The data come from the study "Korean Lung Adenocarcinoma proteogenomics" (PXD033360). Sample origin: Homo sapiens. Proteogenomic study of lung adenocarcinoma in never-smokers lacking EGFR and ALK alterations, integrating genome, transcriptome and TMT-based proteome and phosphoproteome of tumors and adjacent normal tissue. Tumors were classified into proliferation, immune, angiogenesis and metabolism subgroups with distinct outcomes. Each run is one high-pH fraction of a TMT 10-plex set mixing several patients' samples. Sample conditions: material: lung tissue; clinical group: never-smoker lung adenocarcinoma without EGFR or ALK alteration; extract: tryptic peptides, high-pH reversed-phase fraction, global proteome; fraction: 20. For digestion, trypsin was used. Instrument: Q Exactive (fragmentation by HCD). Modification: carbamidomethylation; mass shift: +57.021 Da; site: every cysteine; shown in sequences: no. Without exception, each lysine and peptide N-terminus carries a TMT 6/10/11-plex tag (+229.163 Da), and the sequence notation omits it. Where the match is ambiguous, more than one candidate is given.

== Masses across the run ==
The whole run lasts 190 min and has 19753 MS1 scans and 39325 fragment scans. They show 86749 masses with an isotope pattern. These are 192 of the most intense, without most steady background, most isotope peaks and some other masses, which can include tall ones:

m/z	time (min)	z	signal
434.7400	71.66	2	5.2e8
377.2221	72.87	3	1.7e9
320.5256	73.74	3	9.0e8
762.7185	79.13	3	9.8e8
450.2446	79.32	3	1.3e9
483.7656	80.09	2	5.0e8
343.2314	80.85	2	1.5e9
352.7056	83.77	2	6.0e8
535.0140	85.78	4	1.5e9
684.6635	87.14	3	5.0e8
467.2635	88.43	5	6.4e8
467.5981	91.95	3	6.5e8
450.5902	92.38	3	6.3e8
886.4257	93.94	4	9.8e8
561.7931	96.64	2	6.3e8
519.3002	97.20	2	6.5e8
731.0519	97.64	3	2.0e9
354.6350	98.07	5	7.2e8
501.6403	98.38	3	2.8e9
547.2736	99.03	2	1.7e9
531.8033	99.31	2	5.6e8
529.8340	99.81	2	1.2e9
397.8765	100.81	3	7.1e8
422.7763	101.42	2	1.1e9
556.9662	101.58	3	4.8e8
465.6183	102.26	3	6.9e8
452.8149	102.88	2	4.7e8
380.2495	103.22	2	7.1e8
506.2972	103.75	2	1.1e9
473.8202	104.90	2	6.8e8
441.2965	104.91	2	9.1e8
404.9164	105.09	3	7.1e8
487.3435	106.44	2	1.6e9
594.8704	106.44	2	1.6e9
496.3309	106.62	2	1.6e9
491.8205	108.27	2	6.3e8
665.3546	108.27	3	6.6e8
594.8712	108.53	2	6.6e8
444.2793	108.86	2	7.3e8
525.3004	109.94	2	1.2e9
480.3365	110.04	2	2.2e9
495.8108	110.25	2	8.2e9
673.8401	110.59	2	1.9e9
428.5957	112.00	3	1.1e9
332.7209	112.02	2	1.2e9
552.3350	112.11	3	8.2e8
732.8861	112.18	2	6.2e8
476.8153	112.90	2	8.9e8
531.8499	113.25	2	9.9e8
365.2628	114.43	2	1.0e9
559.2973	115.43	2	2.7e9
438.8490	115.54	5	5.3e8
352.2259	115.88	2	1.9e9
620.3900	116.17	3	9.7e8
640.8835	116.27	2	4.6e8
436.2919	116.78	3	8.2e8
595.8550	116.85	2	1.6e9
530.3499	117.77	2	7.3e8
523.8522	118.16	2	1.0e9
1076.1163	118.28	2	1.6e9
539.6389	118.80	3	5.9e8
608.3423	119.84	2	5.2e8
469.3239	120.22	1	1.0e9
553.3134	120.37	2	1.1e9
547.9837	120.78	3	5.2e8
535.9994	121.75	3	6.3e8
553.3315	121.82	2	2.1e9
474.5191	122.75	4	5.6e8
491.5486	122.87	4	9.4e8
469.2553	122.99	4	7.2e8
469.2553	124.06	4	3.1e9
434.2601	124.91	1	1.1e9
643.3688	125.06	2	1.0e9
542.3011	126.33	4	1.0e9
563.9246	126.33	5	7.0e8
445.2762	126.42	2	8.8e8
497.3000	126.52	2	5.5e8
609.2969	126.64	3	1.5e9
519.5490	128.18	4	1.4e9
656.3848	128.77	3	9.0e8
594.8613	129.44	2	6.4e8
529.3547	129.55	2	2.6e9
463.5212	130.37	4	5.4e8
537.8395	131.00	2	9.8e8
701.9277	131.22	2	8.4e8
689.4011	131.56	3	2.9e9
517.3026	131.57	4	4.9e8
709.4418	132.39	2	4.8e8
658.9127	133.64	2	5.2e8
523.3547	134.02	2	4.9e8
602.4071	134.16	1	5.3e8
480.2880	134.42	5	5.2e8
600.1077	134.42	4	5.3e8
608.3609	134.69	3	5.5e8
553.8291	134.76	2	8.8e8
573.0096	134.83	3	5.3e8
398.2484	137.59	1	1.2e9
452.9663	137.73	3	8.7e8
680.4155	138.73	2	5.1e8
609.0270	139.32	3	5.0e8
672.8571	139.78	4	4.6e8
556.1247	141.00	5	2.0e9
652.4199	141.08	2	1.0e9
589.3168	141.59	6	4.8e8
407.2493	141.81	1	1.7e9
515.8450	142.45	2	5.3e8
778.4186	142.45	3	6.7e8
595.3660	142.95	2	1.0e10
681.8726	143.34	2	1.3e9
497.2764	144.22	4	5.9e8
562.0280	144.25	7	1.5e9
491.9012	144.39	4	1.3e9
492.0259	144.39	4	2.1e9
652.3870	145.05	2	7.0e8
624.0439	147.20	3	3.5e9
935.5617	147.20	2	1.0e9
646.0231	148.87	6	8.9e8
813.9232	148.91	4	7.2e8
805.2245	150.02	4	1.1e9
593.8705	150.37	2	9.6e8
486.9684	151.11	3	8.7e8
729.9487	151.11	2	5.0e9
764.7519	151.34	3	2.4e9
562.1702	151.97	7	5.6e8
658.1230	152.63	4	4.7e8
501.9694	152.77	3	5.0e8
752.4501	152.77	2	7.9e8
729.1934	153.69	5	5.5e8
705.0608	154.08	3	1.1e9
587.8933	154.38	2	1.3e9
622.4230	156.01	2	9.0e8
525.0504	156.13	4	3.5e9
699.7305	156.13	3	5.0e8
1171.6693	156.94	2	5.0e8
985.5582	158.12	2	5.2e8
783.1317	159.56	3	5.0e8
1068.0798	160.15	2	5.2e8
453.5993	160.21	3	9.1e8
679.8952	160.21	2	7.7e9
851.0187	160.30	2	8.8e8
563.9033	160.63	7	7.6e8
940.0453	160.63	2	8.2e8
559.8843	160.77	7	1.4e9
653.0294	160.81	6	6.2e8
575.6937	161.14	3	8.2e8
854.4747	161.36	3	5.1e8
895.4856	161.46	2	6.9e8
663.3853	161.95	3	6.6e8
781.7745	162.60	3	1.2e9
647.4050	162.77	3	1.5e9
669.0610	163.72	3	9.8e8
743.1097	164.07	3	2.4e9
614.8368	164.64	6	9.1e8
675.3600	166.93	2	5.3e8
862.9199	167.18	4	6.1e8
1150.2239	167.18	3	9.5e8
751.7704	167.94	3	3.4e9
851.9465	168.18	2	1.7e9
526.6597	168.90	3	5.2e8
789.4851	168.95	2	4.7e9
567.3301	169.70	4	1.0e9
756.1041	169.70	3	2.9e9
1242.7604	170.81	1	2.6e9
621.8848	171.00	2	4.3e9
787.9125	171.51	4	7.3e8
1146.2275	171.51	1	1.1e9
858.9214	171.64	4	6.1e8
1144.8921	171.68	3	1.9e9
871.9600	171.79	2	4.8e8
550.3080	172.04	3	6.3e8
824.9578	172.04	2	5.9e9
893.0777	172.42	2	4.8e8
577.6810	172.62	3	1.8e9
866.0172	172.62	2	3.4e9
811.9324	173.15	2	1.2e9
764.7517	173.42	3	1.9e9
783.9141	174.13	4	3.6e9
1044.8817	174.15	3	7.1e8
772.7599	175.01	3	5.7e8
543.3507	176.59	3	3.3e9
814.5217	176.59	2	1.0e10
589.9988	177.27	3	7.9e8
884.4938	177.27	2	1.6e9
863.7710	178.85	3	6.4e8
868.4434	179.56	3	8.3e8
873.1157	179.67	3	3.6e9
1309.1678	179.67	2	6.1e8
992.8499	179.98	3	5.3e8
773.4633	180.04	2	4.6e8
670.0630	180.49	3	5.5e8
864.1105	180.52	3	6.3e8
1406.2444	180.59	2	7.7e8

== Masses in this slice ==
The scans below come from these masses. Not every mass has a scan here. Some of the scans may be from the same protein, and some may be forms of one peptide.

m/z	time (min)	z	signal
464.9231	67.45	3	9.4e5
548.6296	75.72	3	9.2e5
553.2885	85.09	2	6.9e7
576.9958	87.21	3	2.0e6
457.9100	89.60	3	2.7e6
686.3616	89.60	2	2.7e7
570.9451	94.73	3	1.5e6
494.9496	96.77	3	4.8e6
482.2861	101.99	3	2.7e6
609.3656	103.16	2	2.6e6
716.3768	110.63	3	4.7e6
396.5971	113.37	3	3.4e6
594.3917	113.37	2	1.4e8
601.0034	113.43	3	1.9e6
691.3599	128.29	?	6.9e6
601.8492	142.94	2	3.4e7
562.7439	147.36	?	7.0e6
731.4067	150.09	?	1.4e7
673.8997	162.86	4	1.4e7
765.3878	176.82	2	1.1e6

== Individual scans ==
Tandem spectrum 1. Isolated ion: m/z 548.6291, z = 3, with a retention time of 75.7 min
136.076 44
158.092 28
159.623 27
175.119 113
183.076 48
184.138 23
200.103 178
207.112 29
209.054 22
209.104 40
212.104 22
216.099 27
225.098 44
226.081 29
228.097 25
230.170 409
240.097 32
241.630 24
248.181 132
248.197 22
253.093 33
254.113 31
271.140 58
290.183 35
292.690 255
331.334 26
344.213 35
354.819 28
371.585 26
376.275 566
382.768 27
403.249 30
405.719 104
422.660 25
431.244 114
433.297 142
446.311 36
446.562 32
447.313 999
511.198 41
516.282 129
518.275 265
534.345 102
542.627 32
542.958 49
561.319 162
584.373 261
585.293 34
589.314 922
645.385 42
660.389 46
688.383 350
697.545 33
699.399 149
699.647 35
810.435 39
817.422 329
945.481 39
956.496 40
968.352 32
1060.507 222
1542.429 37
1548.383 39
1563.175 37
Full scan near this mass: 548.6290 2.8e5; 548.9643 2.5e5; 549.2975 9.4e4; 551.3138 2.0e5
Matched peaks: 376.275 -> y1 | 447.313 -> y2 | 584.373 -> y3 | 292.690 -> y3++ | 699.399 -> y4 | 956.496 -> y6 | 344.213 -> b1 | 431.244 -> b2 | 518.275 -> b3 | 589.314 -> b4 | 688.383 -> b5 | 817.422 -> b6 | 945.481 -> b7 | 1060.507 -> b8 | 810.435 -> y5-NH3 | 405.719 -> y5-NH3++ | 403.249 -> a2 | 561.319 -> a4 | 660.389 -> a5 | 542.627 -> parent-H2O+++ | 542.958 -> parent-NH3+++ | 209.104 -> internal HA | 225.098 -> internal DH-CO | 253.093 -> internal DH | 230.170 -> tag ion
Proposed sequence: NSSAVEQDHAK
Match probability: 99%
Source protein: CDKN2A-interacting protein (CDKN2AIP, Q9NXV6)

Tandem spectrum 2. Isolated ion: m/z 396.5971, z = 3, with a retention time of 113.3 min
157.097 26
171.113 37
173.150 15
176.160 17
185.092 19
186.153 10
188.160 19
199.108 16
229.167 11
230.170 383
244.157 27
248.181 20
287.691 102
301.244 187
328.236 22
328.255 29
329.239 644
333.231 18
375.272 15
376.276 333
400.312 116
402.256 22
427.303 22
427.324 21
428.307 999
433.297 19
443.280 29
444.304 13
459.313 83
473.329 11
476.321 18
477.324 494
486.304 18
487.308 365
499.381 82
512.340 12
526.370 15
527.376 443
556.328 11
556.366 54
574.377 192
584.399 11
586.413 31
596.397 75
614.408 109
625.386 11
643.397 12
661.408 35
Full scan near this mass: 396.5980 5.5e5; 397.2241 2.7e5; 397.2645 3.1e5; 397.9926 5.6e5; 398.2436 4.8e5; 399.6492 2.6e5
Matched peaks: 376.276 -> y1 | 477.324 -> y2 | 574.377 -> y3 | 287.691 -> y3++ | 661.408 -> y4 | 329.239 -> b1 | 428.307 -> b2 | 527.376 -> b3 | 614.408 -> b4 | 459.313 -> y2-H2O | 556.366 -> y3-H2O | 643.397 -> y4-H2O | 596.397 -> b4-H2O | 301.244 -> a1 | 400.312 -> a2 | 499.381 -> a3 | 586.413 -> a4 | 157.097 -> internal SP-CO | 171.113 -> internal PT-CO | 185.092 -> internal SP | 199.108 -> internal PT | 230.170 -> tag ion
Proposed sequence: VVVSPTK
Match probability: 99%
Source protein: Nucleolin (NCL, P19338)

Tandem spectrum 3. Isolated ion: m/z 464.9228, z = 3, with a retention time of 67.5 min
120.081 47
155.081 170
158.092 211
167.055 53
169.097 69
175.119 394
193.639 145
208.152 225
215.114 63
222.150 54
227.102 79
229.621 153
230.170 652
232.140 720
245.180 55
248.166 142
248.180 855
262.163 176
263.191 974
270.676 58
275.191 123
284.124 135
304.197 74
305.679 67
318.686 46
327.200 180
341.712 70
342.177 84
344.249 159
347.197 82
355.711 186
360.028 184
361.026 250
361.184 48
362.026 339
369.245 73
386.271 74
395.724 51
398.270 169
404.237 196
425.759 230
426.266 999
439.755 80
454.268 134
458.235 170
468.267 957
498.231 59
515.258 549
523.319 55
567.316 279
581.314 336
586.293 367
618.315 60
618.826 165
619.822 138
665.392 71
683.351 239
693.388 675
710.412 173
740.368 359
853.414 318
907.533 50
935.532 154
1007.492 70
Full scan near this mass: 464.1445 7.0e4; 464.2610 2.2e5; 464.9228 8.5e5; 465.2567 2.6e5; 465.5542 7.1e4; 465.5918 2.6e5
Matched peaks: none made
Proposed sequence: unidentified

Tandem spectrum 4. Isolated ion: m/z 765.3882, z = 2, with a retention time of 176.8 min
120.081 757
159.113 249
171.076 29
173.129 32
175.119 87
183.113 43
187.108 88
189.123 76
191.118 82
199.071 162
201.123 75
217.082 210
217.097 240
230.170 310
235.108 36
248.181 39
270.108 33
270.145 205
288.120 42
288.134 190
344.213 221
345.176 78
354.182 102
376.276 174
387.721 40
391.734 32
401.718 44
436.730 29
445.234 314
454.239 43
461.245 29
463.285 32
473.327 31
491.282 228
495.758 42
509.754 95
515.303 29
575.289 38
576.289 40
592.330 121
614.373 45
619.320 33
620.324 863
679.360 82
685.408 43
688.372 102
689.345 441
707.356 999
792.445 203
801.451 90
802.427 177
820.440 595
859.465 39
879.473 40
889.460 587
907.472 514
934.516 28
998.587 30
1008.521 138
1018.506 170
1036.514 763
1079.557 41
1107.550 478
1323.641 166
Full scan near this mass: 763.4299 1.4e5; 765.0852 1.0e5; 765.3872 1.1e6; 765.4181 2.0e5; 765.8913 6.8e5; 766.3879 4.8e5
Matched peaks: 189.123 -> y2 | 344.213 -> b1 | 491.282 -> b2 | 620.324 -> b3 | 707.356 -> b4 | 820.440 -> b5 | 907.472 -> b6 | 1036.514 -> b7 | 1107.550 -> b8 | 689.345 -> b4-H2O | 802.427 -> b5-H2O | 889.460 -> b6-H2O | 1018.506 -> b7-H2O | 1323.641 -> b10-H2O | 463.285 -> a2 | 592.330 -> a3 | 679.360 -> a4 | 792.445 -> a5 | 879.473 -> a6 | 1008.521 -> a7 | 1079.557 -> a8 | 159.113 -> internal SV-CO | 173.129 -> internal SL-CO | 183.113 -> internal SL-H2O | 187.108 -> internal SV | 199.071 -> internal ES-H2O | 201.123 -> internal SL | 217.082 -> internal ES | 217.097 -> internal FS-H2O | 235.108 -> internal FS | 270.108 -> internal SEA-H2O | 288.120 -> internal SEA | 120.081 -> imm F | 230.170 -> tag ion
Proposed sequence: NFESLSEAFSVA
Match probability: 99%
Source protein: Dolichyl-diphosphooligosaccharide--protein glycosyltransferase subunit 2 (RPN2, P04844)

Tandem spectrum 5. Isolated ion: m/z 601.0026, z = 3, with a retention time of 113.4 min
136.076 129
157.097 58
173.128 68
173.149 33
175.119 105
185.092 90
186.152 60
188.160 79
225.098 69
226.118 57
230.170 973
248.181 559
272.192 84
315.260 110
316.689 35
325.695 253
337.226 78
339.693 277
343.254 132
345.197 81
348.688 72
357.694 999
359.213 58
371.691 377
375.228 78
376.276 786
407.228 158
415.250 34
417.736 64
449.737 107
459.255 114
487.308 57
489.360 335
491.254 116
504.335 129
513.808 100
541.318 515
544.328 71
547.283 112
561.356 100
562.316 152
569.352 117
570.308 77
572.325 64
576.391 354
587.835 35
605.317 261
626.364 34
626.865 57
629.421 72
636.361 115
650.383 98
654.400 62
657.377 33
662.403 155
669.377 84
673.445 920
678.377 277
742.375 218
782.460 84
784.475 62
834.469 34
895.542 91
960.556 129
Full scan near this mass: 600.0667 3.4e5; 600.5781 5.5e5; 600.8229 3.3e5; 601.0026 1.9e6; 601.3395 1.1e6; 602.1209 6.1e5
Matched peaks: 376.276 -> y1 | 489.360 -> y2 | 576.391 -> y3 | 673.445 -> y4 | 337.226 -> y4++ | 960.556 -> y7 | 343.254 -> b1 | 605.317 -> b3 | 742.375 -> b4 | 371.691 -> b4++ | 449.737 -> b6++ | 784.475 -> y5-H2O | 541.318 -> b3-CH4SO | 678.377 -> b4-CH4SO | 834.469 -> b6-CH4SO | 491.254 -> b7-H2O++ | 315.260 -> a1 | 230.170 -> tag ion
Proposed sequence: LM[Oxidation]DHVGTEPSIK
Match probability: 99%
Source protein: Dolichyl-diphosphooligosaccharide--protein glycosyltransferase subunit 2 (RPN2, P04844)

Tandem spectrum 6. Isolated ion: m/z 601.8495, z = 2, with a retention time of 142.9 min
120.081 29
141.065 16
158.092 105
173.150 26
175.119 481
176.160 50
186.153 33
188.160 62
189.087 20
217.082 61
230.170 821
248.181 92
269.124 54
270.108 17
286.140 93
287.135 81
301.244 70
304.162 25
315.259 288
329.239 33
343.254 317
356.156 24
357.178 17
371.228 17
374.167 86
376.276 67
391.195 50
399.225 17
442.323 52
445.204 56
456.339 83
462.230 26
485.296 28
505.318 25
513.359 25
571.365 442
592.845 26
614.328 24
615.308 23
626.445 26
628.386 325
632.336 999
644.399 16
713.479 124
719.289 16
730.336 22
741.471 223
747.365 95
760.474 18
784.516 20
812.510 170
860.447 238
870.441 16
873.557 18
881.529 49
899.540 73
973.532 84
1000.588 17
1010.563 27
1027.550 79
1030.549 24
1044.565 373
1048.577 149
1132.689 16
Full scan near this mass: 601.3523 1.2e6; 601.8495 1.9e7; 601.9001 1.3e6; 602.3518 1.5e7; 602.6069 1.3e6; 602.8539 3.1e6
Matched peaks: 175.119 -> y1 | 304.162 -> y2 | 391.195 -> y3 | 747.365 -> y6 | 860.447 -> y7 | 343.254 -> b1 | 456.339 -> b2 | 812.510 -> b5 | 899.540 -> b6 | 158.092 -> y1-NH3 | 287.135 -> y2-NH3 | 374.167 -> y3-NH3 | 730.336 -> y6-NH3 | 881.529 -> b6-H2O | 1010.563 -> b7-H2O | 315.259 -> a1 | 784.516 -> a5 | 592.845 -> parent-H2O++ | 357.178 -> internal ELN | 230.170 -> tag ion
Proposed sequence: LLELNSER
Match probability: 95%
Source protein: RBBP8 N-terminal-like protein (RBBP8NL, Q8NC74)

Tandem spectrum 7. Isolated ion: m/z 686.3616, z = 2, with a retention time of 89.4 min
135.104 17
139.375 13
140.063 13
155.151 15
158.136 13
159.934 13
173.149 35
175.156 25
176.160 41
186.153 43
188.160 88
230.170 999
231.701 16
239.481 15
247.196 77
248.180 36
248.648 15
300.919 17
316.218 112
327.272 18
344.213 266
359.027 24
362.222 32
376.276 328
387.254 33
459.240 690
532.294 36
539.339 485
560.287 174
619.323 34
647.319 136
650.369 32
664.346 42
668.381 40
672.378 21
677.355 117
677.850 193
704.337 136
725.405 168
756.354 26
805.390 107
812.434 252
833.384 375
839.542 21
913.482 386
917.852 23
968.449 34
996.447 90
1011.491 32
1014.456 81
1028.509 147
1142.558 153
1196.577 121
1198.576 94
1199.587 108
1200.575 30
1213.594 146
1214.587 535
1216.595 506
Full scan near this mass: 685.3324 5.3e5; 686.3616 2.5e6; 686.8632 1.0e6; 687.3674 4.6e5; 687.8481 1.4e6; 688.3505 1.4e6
Matched peaks: 376.276 -> y1 | 539.339 -> y2 | 668.381 -> y3 | 725.405 -> y4 | 812.434 -> y5 | 913.482 -> y6 | 1028.509 -> y7 | 344.213 -> b1 | 459.240 -> b2 | 560.287 -> b3 | 647.319 -> b4 | 704.337 -> b5 | 833.384 -> b6 | 996.447 -> b7 | 650.369 -> y3-H2O | 1011.491 -> y7-NH3 | 316.218 -> a1 | 532.294 -> a3 | 619.323 -> a4 | 805.390 -> a6 | 968.449 -> a7 | 677.355 -> parent-H2O++ | 677.850 -> parent-NH3++ | 230.170 -> tag ion
Proposed sequence: NDTSGEYK
Match probability: 99%
Source protein: Annexin A6 (ANXA6, P08133)

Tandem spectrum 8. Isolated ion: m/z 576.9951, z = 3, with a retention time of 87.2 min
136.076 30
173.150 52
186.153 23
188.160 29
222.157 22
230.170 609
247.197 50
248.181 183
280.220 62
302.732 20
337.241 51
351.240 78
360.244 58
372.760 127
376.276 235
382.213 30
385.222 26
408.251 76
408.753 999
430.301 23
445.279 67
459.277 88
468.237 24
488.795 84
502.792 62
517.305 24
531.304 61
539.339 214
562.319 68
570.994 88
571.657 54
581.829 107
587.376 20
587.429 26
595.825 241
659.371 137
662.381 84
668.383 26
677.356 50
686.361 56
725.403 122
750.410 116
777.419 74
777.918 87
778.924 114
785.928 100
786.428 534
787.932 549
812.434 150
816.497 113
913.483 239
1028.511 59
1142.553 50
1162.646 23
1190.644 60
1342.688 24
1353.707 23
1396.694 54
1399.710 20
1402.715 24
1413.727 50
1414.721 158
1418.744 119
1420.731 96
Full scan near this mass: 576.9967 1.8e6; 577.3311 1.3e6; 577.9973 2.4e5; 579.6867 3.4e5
Compared with scan 7, this peptide measures about 357.25 Da heavier. Shared peaks include scan 7's y1, y2, y3, y4, y5, y6 and y7. Shifted by that mass: that scan's b2 to 816.497 (b3 here), b6 to 1190.644 (b7 here), b7 to 1353.707 (b8 here).
Matched peaks: 376.276 -> y1 | 539.339 -> y2 | 668.383 -> y3 | 725.403 -> y4 | 812.434 -> y5 | 913.483 -> y6 | 1028.511 -> y7 | 1142.553 -> y8 | 587.429 -> b1 | 351.240 -> b2++ | 816.497 -> b3 | 408.753 -> b3++ | 459.277 -> b4++ | 502.792 -> b5++ | 531.304 -> b6++ | 1190.644 -> b7 | 595.825 -> b7++ | 1353.707 -> b8 | 677.356 -> b8++ | 1162.646 -> a7 | 570.994 -> parent-H2O+++ | 136.076 -> imm Y | 230.170 -> tag ion
Proposed sequence: KNDTSGEYK
Match probability: 99%
Source protein: Annexin A6 (ANXA6, P08133)

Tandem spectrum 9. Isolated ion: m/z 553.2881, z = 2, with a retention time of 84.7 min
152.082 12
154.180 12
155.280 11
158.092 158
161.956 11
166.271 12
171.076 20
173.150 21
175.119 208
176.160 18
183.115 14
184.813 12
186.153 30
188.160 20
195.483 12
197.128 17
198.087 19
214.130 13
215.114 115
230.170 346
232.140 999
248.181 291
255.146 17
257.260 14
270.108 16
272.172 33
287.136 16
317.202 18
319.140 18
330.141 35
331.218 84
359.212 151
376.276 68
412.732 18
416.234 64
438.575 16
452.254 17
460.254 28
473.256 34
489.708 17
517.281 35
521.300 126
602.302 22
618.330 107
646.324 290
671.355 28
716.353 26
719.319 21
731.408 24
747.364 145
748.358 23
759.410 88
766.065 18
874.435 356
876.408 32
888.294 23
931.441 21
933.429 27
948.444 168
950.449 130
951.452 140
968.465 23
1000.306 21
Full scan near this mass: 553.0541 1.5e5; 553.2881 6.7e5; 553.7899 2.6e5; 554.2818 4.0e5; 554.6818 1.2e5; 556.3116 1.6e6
Matched peaks: 175.119 -> y1 | 232.140 -> y2 | 460.254 -> y4 | 747.364 -> y7 | 359.212 -> b1 | 416.234 -> b2 | 517.281 -> b3 | 646.324 -> b4 | 759.410 -> b5 | 874.435 -> b6 | 158.092 -> y1-NH3 | 214.130 -> y2-H2O | 215.114 -> y2-NH3 | 330.141 -> y3-NH3 | 331.218 -> a1 | 618.330 -> a4 | 731.408 -> a5 | 230.170 -> tag ion
Proposed sequence: Q[Deamidated]GTEIDGR
Match probability: 99%
Source protein: Nucleolin (NCL, P19338)

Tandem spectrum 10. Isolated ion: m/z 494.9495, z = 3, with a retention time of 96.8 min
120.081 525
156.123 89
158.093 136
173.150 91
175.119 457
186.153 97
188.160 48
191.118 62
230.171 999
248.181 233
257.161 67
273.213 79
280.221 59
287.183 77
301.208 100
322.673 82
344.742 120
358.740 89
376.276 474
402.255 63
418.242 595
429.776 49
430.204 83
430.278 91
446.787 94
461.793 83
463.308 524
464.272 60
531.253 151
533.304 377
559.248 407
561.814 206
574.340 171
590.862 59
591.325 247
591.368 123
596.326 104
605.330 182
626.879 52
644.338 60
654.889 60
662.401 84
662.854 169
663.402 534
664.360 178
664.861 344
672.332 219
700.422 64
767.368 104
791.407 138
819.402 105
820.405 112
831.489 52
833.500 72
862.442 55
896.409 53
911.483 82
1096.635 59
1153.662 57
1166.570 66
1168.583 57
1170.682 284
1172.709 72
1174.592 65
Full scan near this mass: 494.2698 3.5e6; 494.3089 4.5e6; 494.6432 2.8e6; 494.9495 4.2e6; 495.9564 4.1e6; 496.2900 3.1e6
Matched peaks: 175.119 -> y1 | 418.242 -> y4 | 767.368 -> y7 | 896.409 -> y8 | 358.740 -> b2++ | 402.255 -> b3++ | 533.304 -> b5++ | 561.814 -> b6++ | 605.330 -> b7++ | 158.093 -> y1-NH3 | 257.161 -> y2-NH3 | 596.326 -> b7-H2O++ | 120.081 -> imm F | 230.171 -> tag ion
Proposed sequence: KESFDGSVR
Match probability: 99%
Source protein: Nucleolin (NCL, P19338)

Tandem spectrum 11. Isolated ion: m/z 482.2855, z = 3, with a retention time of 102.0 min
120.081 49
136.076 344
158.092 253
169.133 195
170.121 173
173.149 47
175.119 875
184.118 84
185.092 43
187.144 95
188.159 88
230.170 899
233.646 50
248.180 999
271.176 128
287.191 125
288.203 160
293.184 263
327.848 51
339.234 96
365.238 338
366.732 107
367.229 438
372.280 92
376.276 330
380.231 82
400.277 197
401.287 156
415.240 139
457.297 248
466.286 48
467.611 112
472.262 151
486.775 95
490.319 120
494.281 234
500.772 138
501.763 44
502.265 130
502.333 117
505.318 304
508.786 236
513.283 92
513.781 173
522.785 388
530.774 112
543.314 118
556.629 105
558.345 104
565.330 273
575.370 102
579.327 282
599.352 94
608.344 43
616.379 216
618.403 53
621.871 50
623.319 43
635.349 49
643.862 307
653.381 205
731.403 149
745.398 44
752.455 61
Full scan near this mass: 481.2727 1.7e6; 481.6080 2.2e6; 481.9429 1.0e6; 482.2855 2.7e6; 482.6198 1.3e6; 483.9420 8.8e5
Matched peaks: 175.119 -> y1 | 288.203 -> y2 | 401.287 -> y3 | 502.333 -> y4 | 616.379 -> y5 | 731.403 -> y6 | 287.191 -> b1 | 400.277 -> b2 | 457.297 -> b3 | 558.345 -> b4 | 415.240 -> b6++ | 472.262 -> b7++ | 522.785 -> b8++ | 579.327 -> b9++ | 158.092 -> y1-NH3 | 271.176 -> y2-NH3 | 599.352 -> y5-NH3 | 513.781 -> b8-H2O++ | 372.280 -> a2 | 230.170 -> tag ion
Proposed sequence: GLGTRDNTLIR
Match probability: 99%
Source protein: Annexin A6 (ANXA6, P08133)

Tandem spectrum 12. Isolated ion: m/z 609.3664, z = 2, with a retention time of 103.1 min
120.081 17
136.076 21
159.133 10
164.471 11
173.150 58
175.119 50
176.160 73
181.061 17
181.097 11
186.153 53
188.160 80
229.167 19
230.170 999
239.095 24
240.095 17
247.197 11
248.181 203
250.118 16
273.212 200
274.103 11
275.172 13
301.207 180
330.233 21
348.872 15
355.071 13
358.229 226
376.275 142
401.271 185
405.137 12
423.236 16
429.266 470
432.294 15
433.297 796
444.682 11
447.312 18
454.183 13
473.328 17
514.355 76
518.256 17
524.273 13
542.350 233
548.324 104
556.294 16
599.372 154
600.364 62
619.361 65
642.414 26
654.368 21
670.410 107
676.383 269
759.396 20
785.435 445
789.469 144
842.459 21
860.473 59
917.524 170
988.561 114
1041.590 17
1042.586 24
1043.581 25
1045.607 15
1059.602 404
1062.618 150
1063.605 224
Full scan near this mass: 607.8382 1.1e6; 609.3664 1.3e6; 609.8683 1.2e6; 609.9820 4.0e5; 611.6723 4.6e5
Matched peaks: 376.275 -> y1 | 433.297 -> y2 | 548.324 -> y3 | 619.361 -> y4 | 676.383 -> y5 | 789.469 -> y6 | 917.524 -> y8 | 301.207 -> b1 | 358.229 -> b2 | 429.266 -> b3 | 542.350 -> b4 | 599.372 -> b5 | 670.410 -> b6 | 785.435 -> b7 | 842.459 -> b8 | 273.212 -> a1 | 330.233 -> a2 | 401.271 -> a3 | 514.355 -> a4 | 642.414 -> a6 | 600.364 -> parent-H2O++ | 230.170 -> tag ion
Proposed sequence: AGALGADGK
Match probability: 99%
Source protein: Hephaestin (HEPH, Q9BQS7)

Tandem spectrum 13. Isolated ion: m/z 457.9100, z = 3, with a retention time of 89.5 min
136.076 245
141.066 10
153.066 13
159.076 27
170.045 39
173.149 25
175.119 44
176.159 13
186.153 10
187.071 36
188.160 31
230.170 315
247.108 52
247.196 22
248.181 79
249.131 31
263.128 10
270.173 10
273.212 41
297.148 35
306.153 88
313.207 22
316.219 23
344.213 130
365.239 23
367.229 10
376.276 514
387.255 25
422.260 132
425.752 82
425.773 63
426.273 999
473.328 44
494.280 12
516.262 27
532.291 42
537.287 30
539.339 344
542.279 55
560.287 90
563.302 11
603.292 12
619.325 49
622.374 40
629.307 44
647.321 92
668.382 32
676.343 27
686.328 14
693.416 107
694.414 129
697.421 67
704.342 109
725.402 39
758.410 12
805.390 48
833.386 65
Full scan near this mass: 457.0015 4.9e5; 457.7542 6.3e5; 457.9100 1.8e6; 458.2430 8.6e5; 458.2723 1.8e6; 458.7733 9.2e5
The same neutral mass as scan 7, at another charge and at about the same time. The peaks in common include scan 7's b3, b4, b5, b6, y1, y2, y3 and y4.
Matched peaks: 376.276 -> y1 | 539.339 -> y2 | 270.173 -> y2++ | 668.382 -> y3 | 725.402 -> y4 | 344.213 -> b1 | 560.287 -> b3 | 647.321 -> b4 | 704.342 -> b5 | 833.386 -> b6 | 542.279 -> b3-H2O | 629.307 -> b4-H2O | 686.328 -> b5-H2O | 316.219 -> a1 | 532.291 -> a3 | 619.325 -> a4 | 676.343 -> a5 | 805.390 -> a6 | 136.076 -> imm Y | 230.170 -> tag ion
Proposed sequence: NDTSGEYK
Match probability: 99%
Source protein: Annexin A6 (ANXA6, P08133)

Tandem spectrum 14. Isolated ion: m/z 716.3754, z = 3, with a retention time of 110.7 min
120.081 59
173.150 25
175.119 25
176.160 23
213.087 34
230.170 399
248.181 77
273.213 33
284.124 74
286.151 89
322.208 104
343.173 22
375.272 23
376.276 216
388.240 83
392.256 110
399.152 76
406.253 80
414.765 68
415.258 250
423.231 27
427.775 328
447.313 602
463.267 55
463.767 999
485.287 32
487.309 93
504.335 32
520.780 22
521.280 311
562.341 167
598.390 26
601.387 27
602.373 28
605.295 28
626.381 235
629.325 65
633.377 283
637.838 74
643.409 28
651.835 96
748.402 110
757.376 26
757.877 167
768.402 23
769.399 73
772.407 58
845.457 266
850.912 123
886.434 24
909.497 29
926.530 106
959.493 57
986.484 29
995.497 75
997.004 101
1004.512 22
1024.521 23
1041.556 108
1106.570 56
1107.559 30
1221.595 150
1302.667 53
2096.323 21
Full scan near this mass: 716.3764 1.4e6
Matched peaks: 376.276 -> y1 | 447.313 -> y2 | 562.341 -> y3 | 633.377 -> y4 | 748.402 -> y5 | 845.457 -> y6 | 423.231 -> y6++ | 959.493 -> y7 | 1106.570 -> y8 | 1221.595 -> y9 | 388.240 -> b2 | 487.309 -> b3 | 643.409 -> b4 | 322.208 -> b4++ | 406.253 -> b6++ | 926.530 -> b7 | 463.767 -> b7++ | 1041.556 -> b8 | 521.280 -> b8++ | 1302.667 -> b10 | 651.835 -> b10++ | 757.877 -> b12++ | 850.912 -> b14++ | 886.434 -> b15++ | 626.381 -> b4-NH3 | 909.497 -> b7-NH3 | 1024.521 -> b8-NH3 | 213.087 -> internal PD | 284.124 -> internal PAN[Deamidated] | 399.152 -> internal PAN[Deamidated]D | 120.081 -> imm F | 230.170 -> tag ion
Proposed sequence: GTVRPAN[Deamidated]DFNPDADAK
Match probability: 99%
Source protein: Annexin A6 (ANXA6, P08133)

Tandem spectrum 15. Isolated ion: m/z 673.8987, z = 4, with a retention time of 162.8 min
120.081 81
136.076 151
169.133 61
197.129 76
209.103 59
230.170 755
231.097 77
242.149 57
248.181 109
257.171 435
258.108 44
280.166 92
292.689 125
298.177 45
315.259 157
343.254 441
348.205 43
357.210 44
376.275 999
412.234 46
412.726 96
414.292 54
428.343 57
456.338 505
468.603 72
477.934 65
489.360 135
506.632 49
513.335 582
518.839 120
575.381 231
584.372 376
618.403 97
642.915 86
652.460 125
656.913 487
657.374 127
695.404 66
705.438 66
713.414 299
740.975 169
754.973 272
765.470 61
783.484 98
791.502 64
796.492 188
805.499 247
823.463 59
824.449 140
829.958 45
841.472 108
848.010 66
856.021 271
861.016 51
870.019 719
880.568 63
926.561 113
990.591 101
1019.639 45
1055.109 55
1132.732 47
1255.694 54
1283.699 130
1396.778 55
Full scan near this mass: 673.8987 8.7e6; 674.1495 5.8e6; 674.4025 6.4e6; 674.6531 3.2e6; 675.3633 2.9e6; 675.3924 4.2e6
Matched peaks: 376.275 -> y1 | 513.335 -> y2 | 257.171 -> y2++ | 584.372 -> y3 | 292.689 -> y3++ | 713.414 -> y4 | 357.210 -> y4++ | 841.472 -> y5 | 343.254 -> b1 | 456.338 -> b2 | 652.460 -> b4 | 880.568 -> b6 | 518.839 -> b7++ | 575.381 -> b8++ | 656.913 -> b9++ | 705.438 -> b10++ | 754.973 -> b11++ | 805.499 -> b12++ | 870.019 -> b13++ | 926.561 -> b14++ | 990.591 -> b15++ | 1055.109 -> b16++ | 695.404 -> y4-H2O | 348.205 -> y4-H2O++ | 823.463 -> y5-H2O | 824.449 -> y5-NH3 | 412.234 -> y5-H2O++ | 412.726 -> y5-NH3++ | 1019.639 -> b7-NH3 | 1132.732 -> b8-NH3 | 796.492 -> b12-H2O++ | 861.016 -> b13-H2O++ | 315.259 -> a1 | 428.343 -> a2 | 169.133 -> internal PV-CO | 197.129 -> internal PV | 209.103 -> internal AH | 231.097 -> internal TE | 242.149 -> internal IQ | 258.108 -> internal QE | 280.166 -> internal PVT-H2O | 298.177 -> internal PVT | 136.076 -> imm Y | 230.170 -> tag ion
Proposed sequence: LLPVLDRIYPVTEIQEAHK
Match probability: 99%
Source protein: Quinone oxidoreductase PIG3 (TP53I3, Q53FA7)

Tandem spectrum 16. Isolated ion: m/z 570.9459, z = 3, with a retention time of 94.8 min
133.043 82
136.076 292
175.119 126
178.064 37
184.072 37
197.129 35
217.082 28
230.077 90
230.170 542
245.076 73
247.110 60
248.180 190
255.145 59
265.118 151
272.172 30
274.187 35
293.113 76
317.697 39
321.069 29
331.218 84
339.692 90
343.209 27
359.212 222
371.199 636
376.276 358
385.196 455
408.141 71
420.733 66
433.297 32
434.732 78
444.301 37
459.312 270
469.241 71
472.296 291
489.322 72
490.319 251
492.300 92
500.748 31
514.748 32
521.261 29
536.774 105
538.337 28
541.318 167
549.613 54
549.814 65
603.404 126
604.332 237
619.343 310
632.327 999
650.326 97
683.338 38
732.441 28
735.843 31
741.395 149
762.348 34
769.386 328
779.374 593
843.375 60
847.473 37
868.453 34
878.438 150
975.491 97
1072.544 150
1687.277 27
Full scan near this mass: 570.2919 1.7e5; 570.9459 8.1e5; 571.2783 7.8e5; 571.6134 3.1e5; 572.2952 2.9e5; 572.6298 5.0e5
Matched peaks: 376.276 -> y1 | 683.338 -> y3 | 843.375 -> y4 | 359.212 -> b1 | 472.296 -> b2 | 632.327 -> b3 | 769.386 -> b4 | 385.196 -> b4++ | 868.453 -> b5 | 434.732 -> b5++ | 514.748 -> b6++ | 459.312 -> y2-CH4SO | 619.343 -> y3-CH4SO | 779.374 -> y4-CH4SO | 878.438 -> y5-CH4SO | 331.218 -> a1 | 444.301 -> a2 | 604.332 -> a3 | 741.395 -> a4 | 549.613 -> parent-CH4SO+++ | 133.043 -> imm C(cam) | 230.170 -> tag ion
Proposed sequence: ELCHVCCM[Oxidation]K
Match probability: 99%
Source protein: Disintegrin and metalloproteinase domain-containing protein 10 (ADAM10, O14672)

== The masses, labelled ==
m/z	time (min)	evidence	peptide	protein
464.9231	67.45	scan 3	unassigned	-
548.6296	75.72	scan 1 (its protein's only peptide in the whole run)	NSSAVEQDHAK	CDKN2AIP (rests on one peptide)
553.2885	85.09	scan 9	Q[Deamidated]GTEIDGR	NCL
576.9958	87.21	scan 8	KNDTSGEYK	ANXA6
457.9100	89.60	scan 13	NDTSGEYK	ANXA6
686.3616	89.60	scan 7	NDTSGEYK	ANXA6
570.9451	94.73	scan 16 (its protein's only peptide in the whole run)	ELCHVCCM[Oxidation]K	ADAM10 (rests on one peptide)
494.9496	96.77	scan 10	KESFDGSVR	NCL
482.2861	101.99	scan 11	GLGTRDNTLIR	ANXA6
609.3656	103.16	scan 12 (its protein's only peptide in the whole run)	AGALGADGK	HEPH (rests on one peptide)
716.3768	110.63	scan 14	GTVRPAN[Deamidated]DFNPDADAK	ANXA6
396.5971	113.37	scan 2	VVVSPTK	NCL
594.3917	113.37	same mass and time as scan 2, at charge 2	VVVSPTK	NCL
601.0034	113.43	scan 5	LM[Oxidation]DHVGTEPSIK	RPN2
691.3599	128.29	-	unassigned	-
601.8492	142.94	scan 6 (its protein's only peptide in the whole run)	LLELNSER	RBBP8NL (rests on one peptide)
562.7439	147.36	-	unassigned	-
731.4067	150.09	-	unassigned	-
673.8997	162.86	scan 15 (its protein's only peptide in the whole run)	LLPVLDRIYPVTEIQEAHK	TP53I3 (rests on one peptide)
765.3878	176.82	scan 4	NFESLSEAFSVA	RPN2

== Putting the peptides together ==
- Scans 2, 9 and 10: 3 peptides of Nucleolin (NCL, P19338). These scans cover residues 64-70, 450-457 and 589-597 of its 710 residues.
- Scans 4 and 5: 2 peptides of Dolichyl-diphosphooligosaccharide--protein glycosyltransferase subunit 2 (RPN2, P04844). These scans cover residues 218-229 and 245-256 of its 631 residues.
- Scans 7, 8, 11, 13 and 14: 4 peptides of Annexin A6 (ANXA6, P08133). These scans cover residues 266-276, 306-314 and 355-370 of its 673 residues.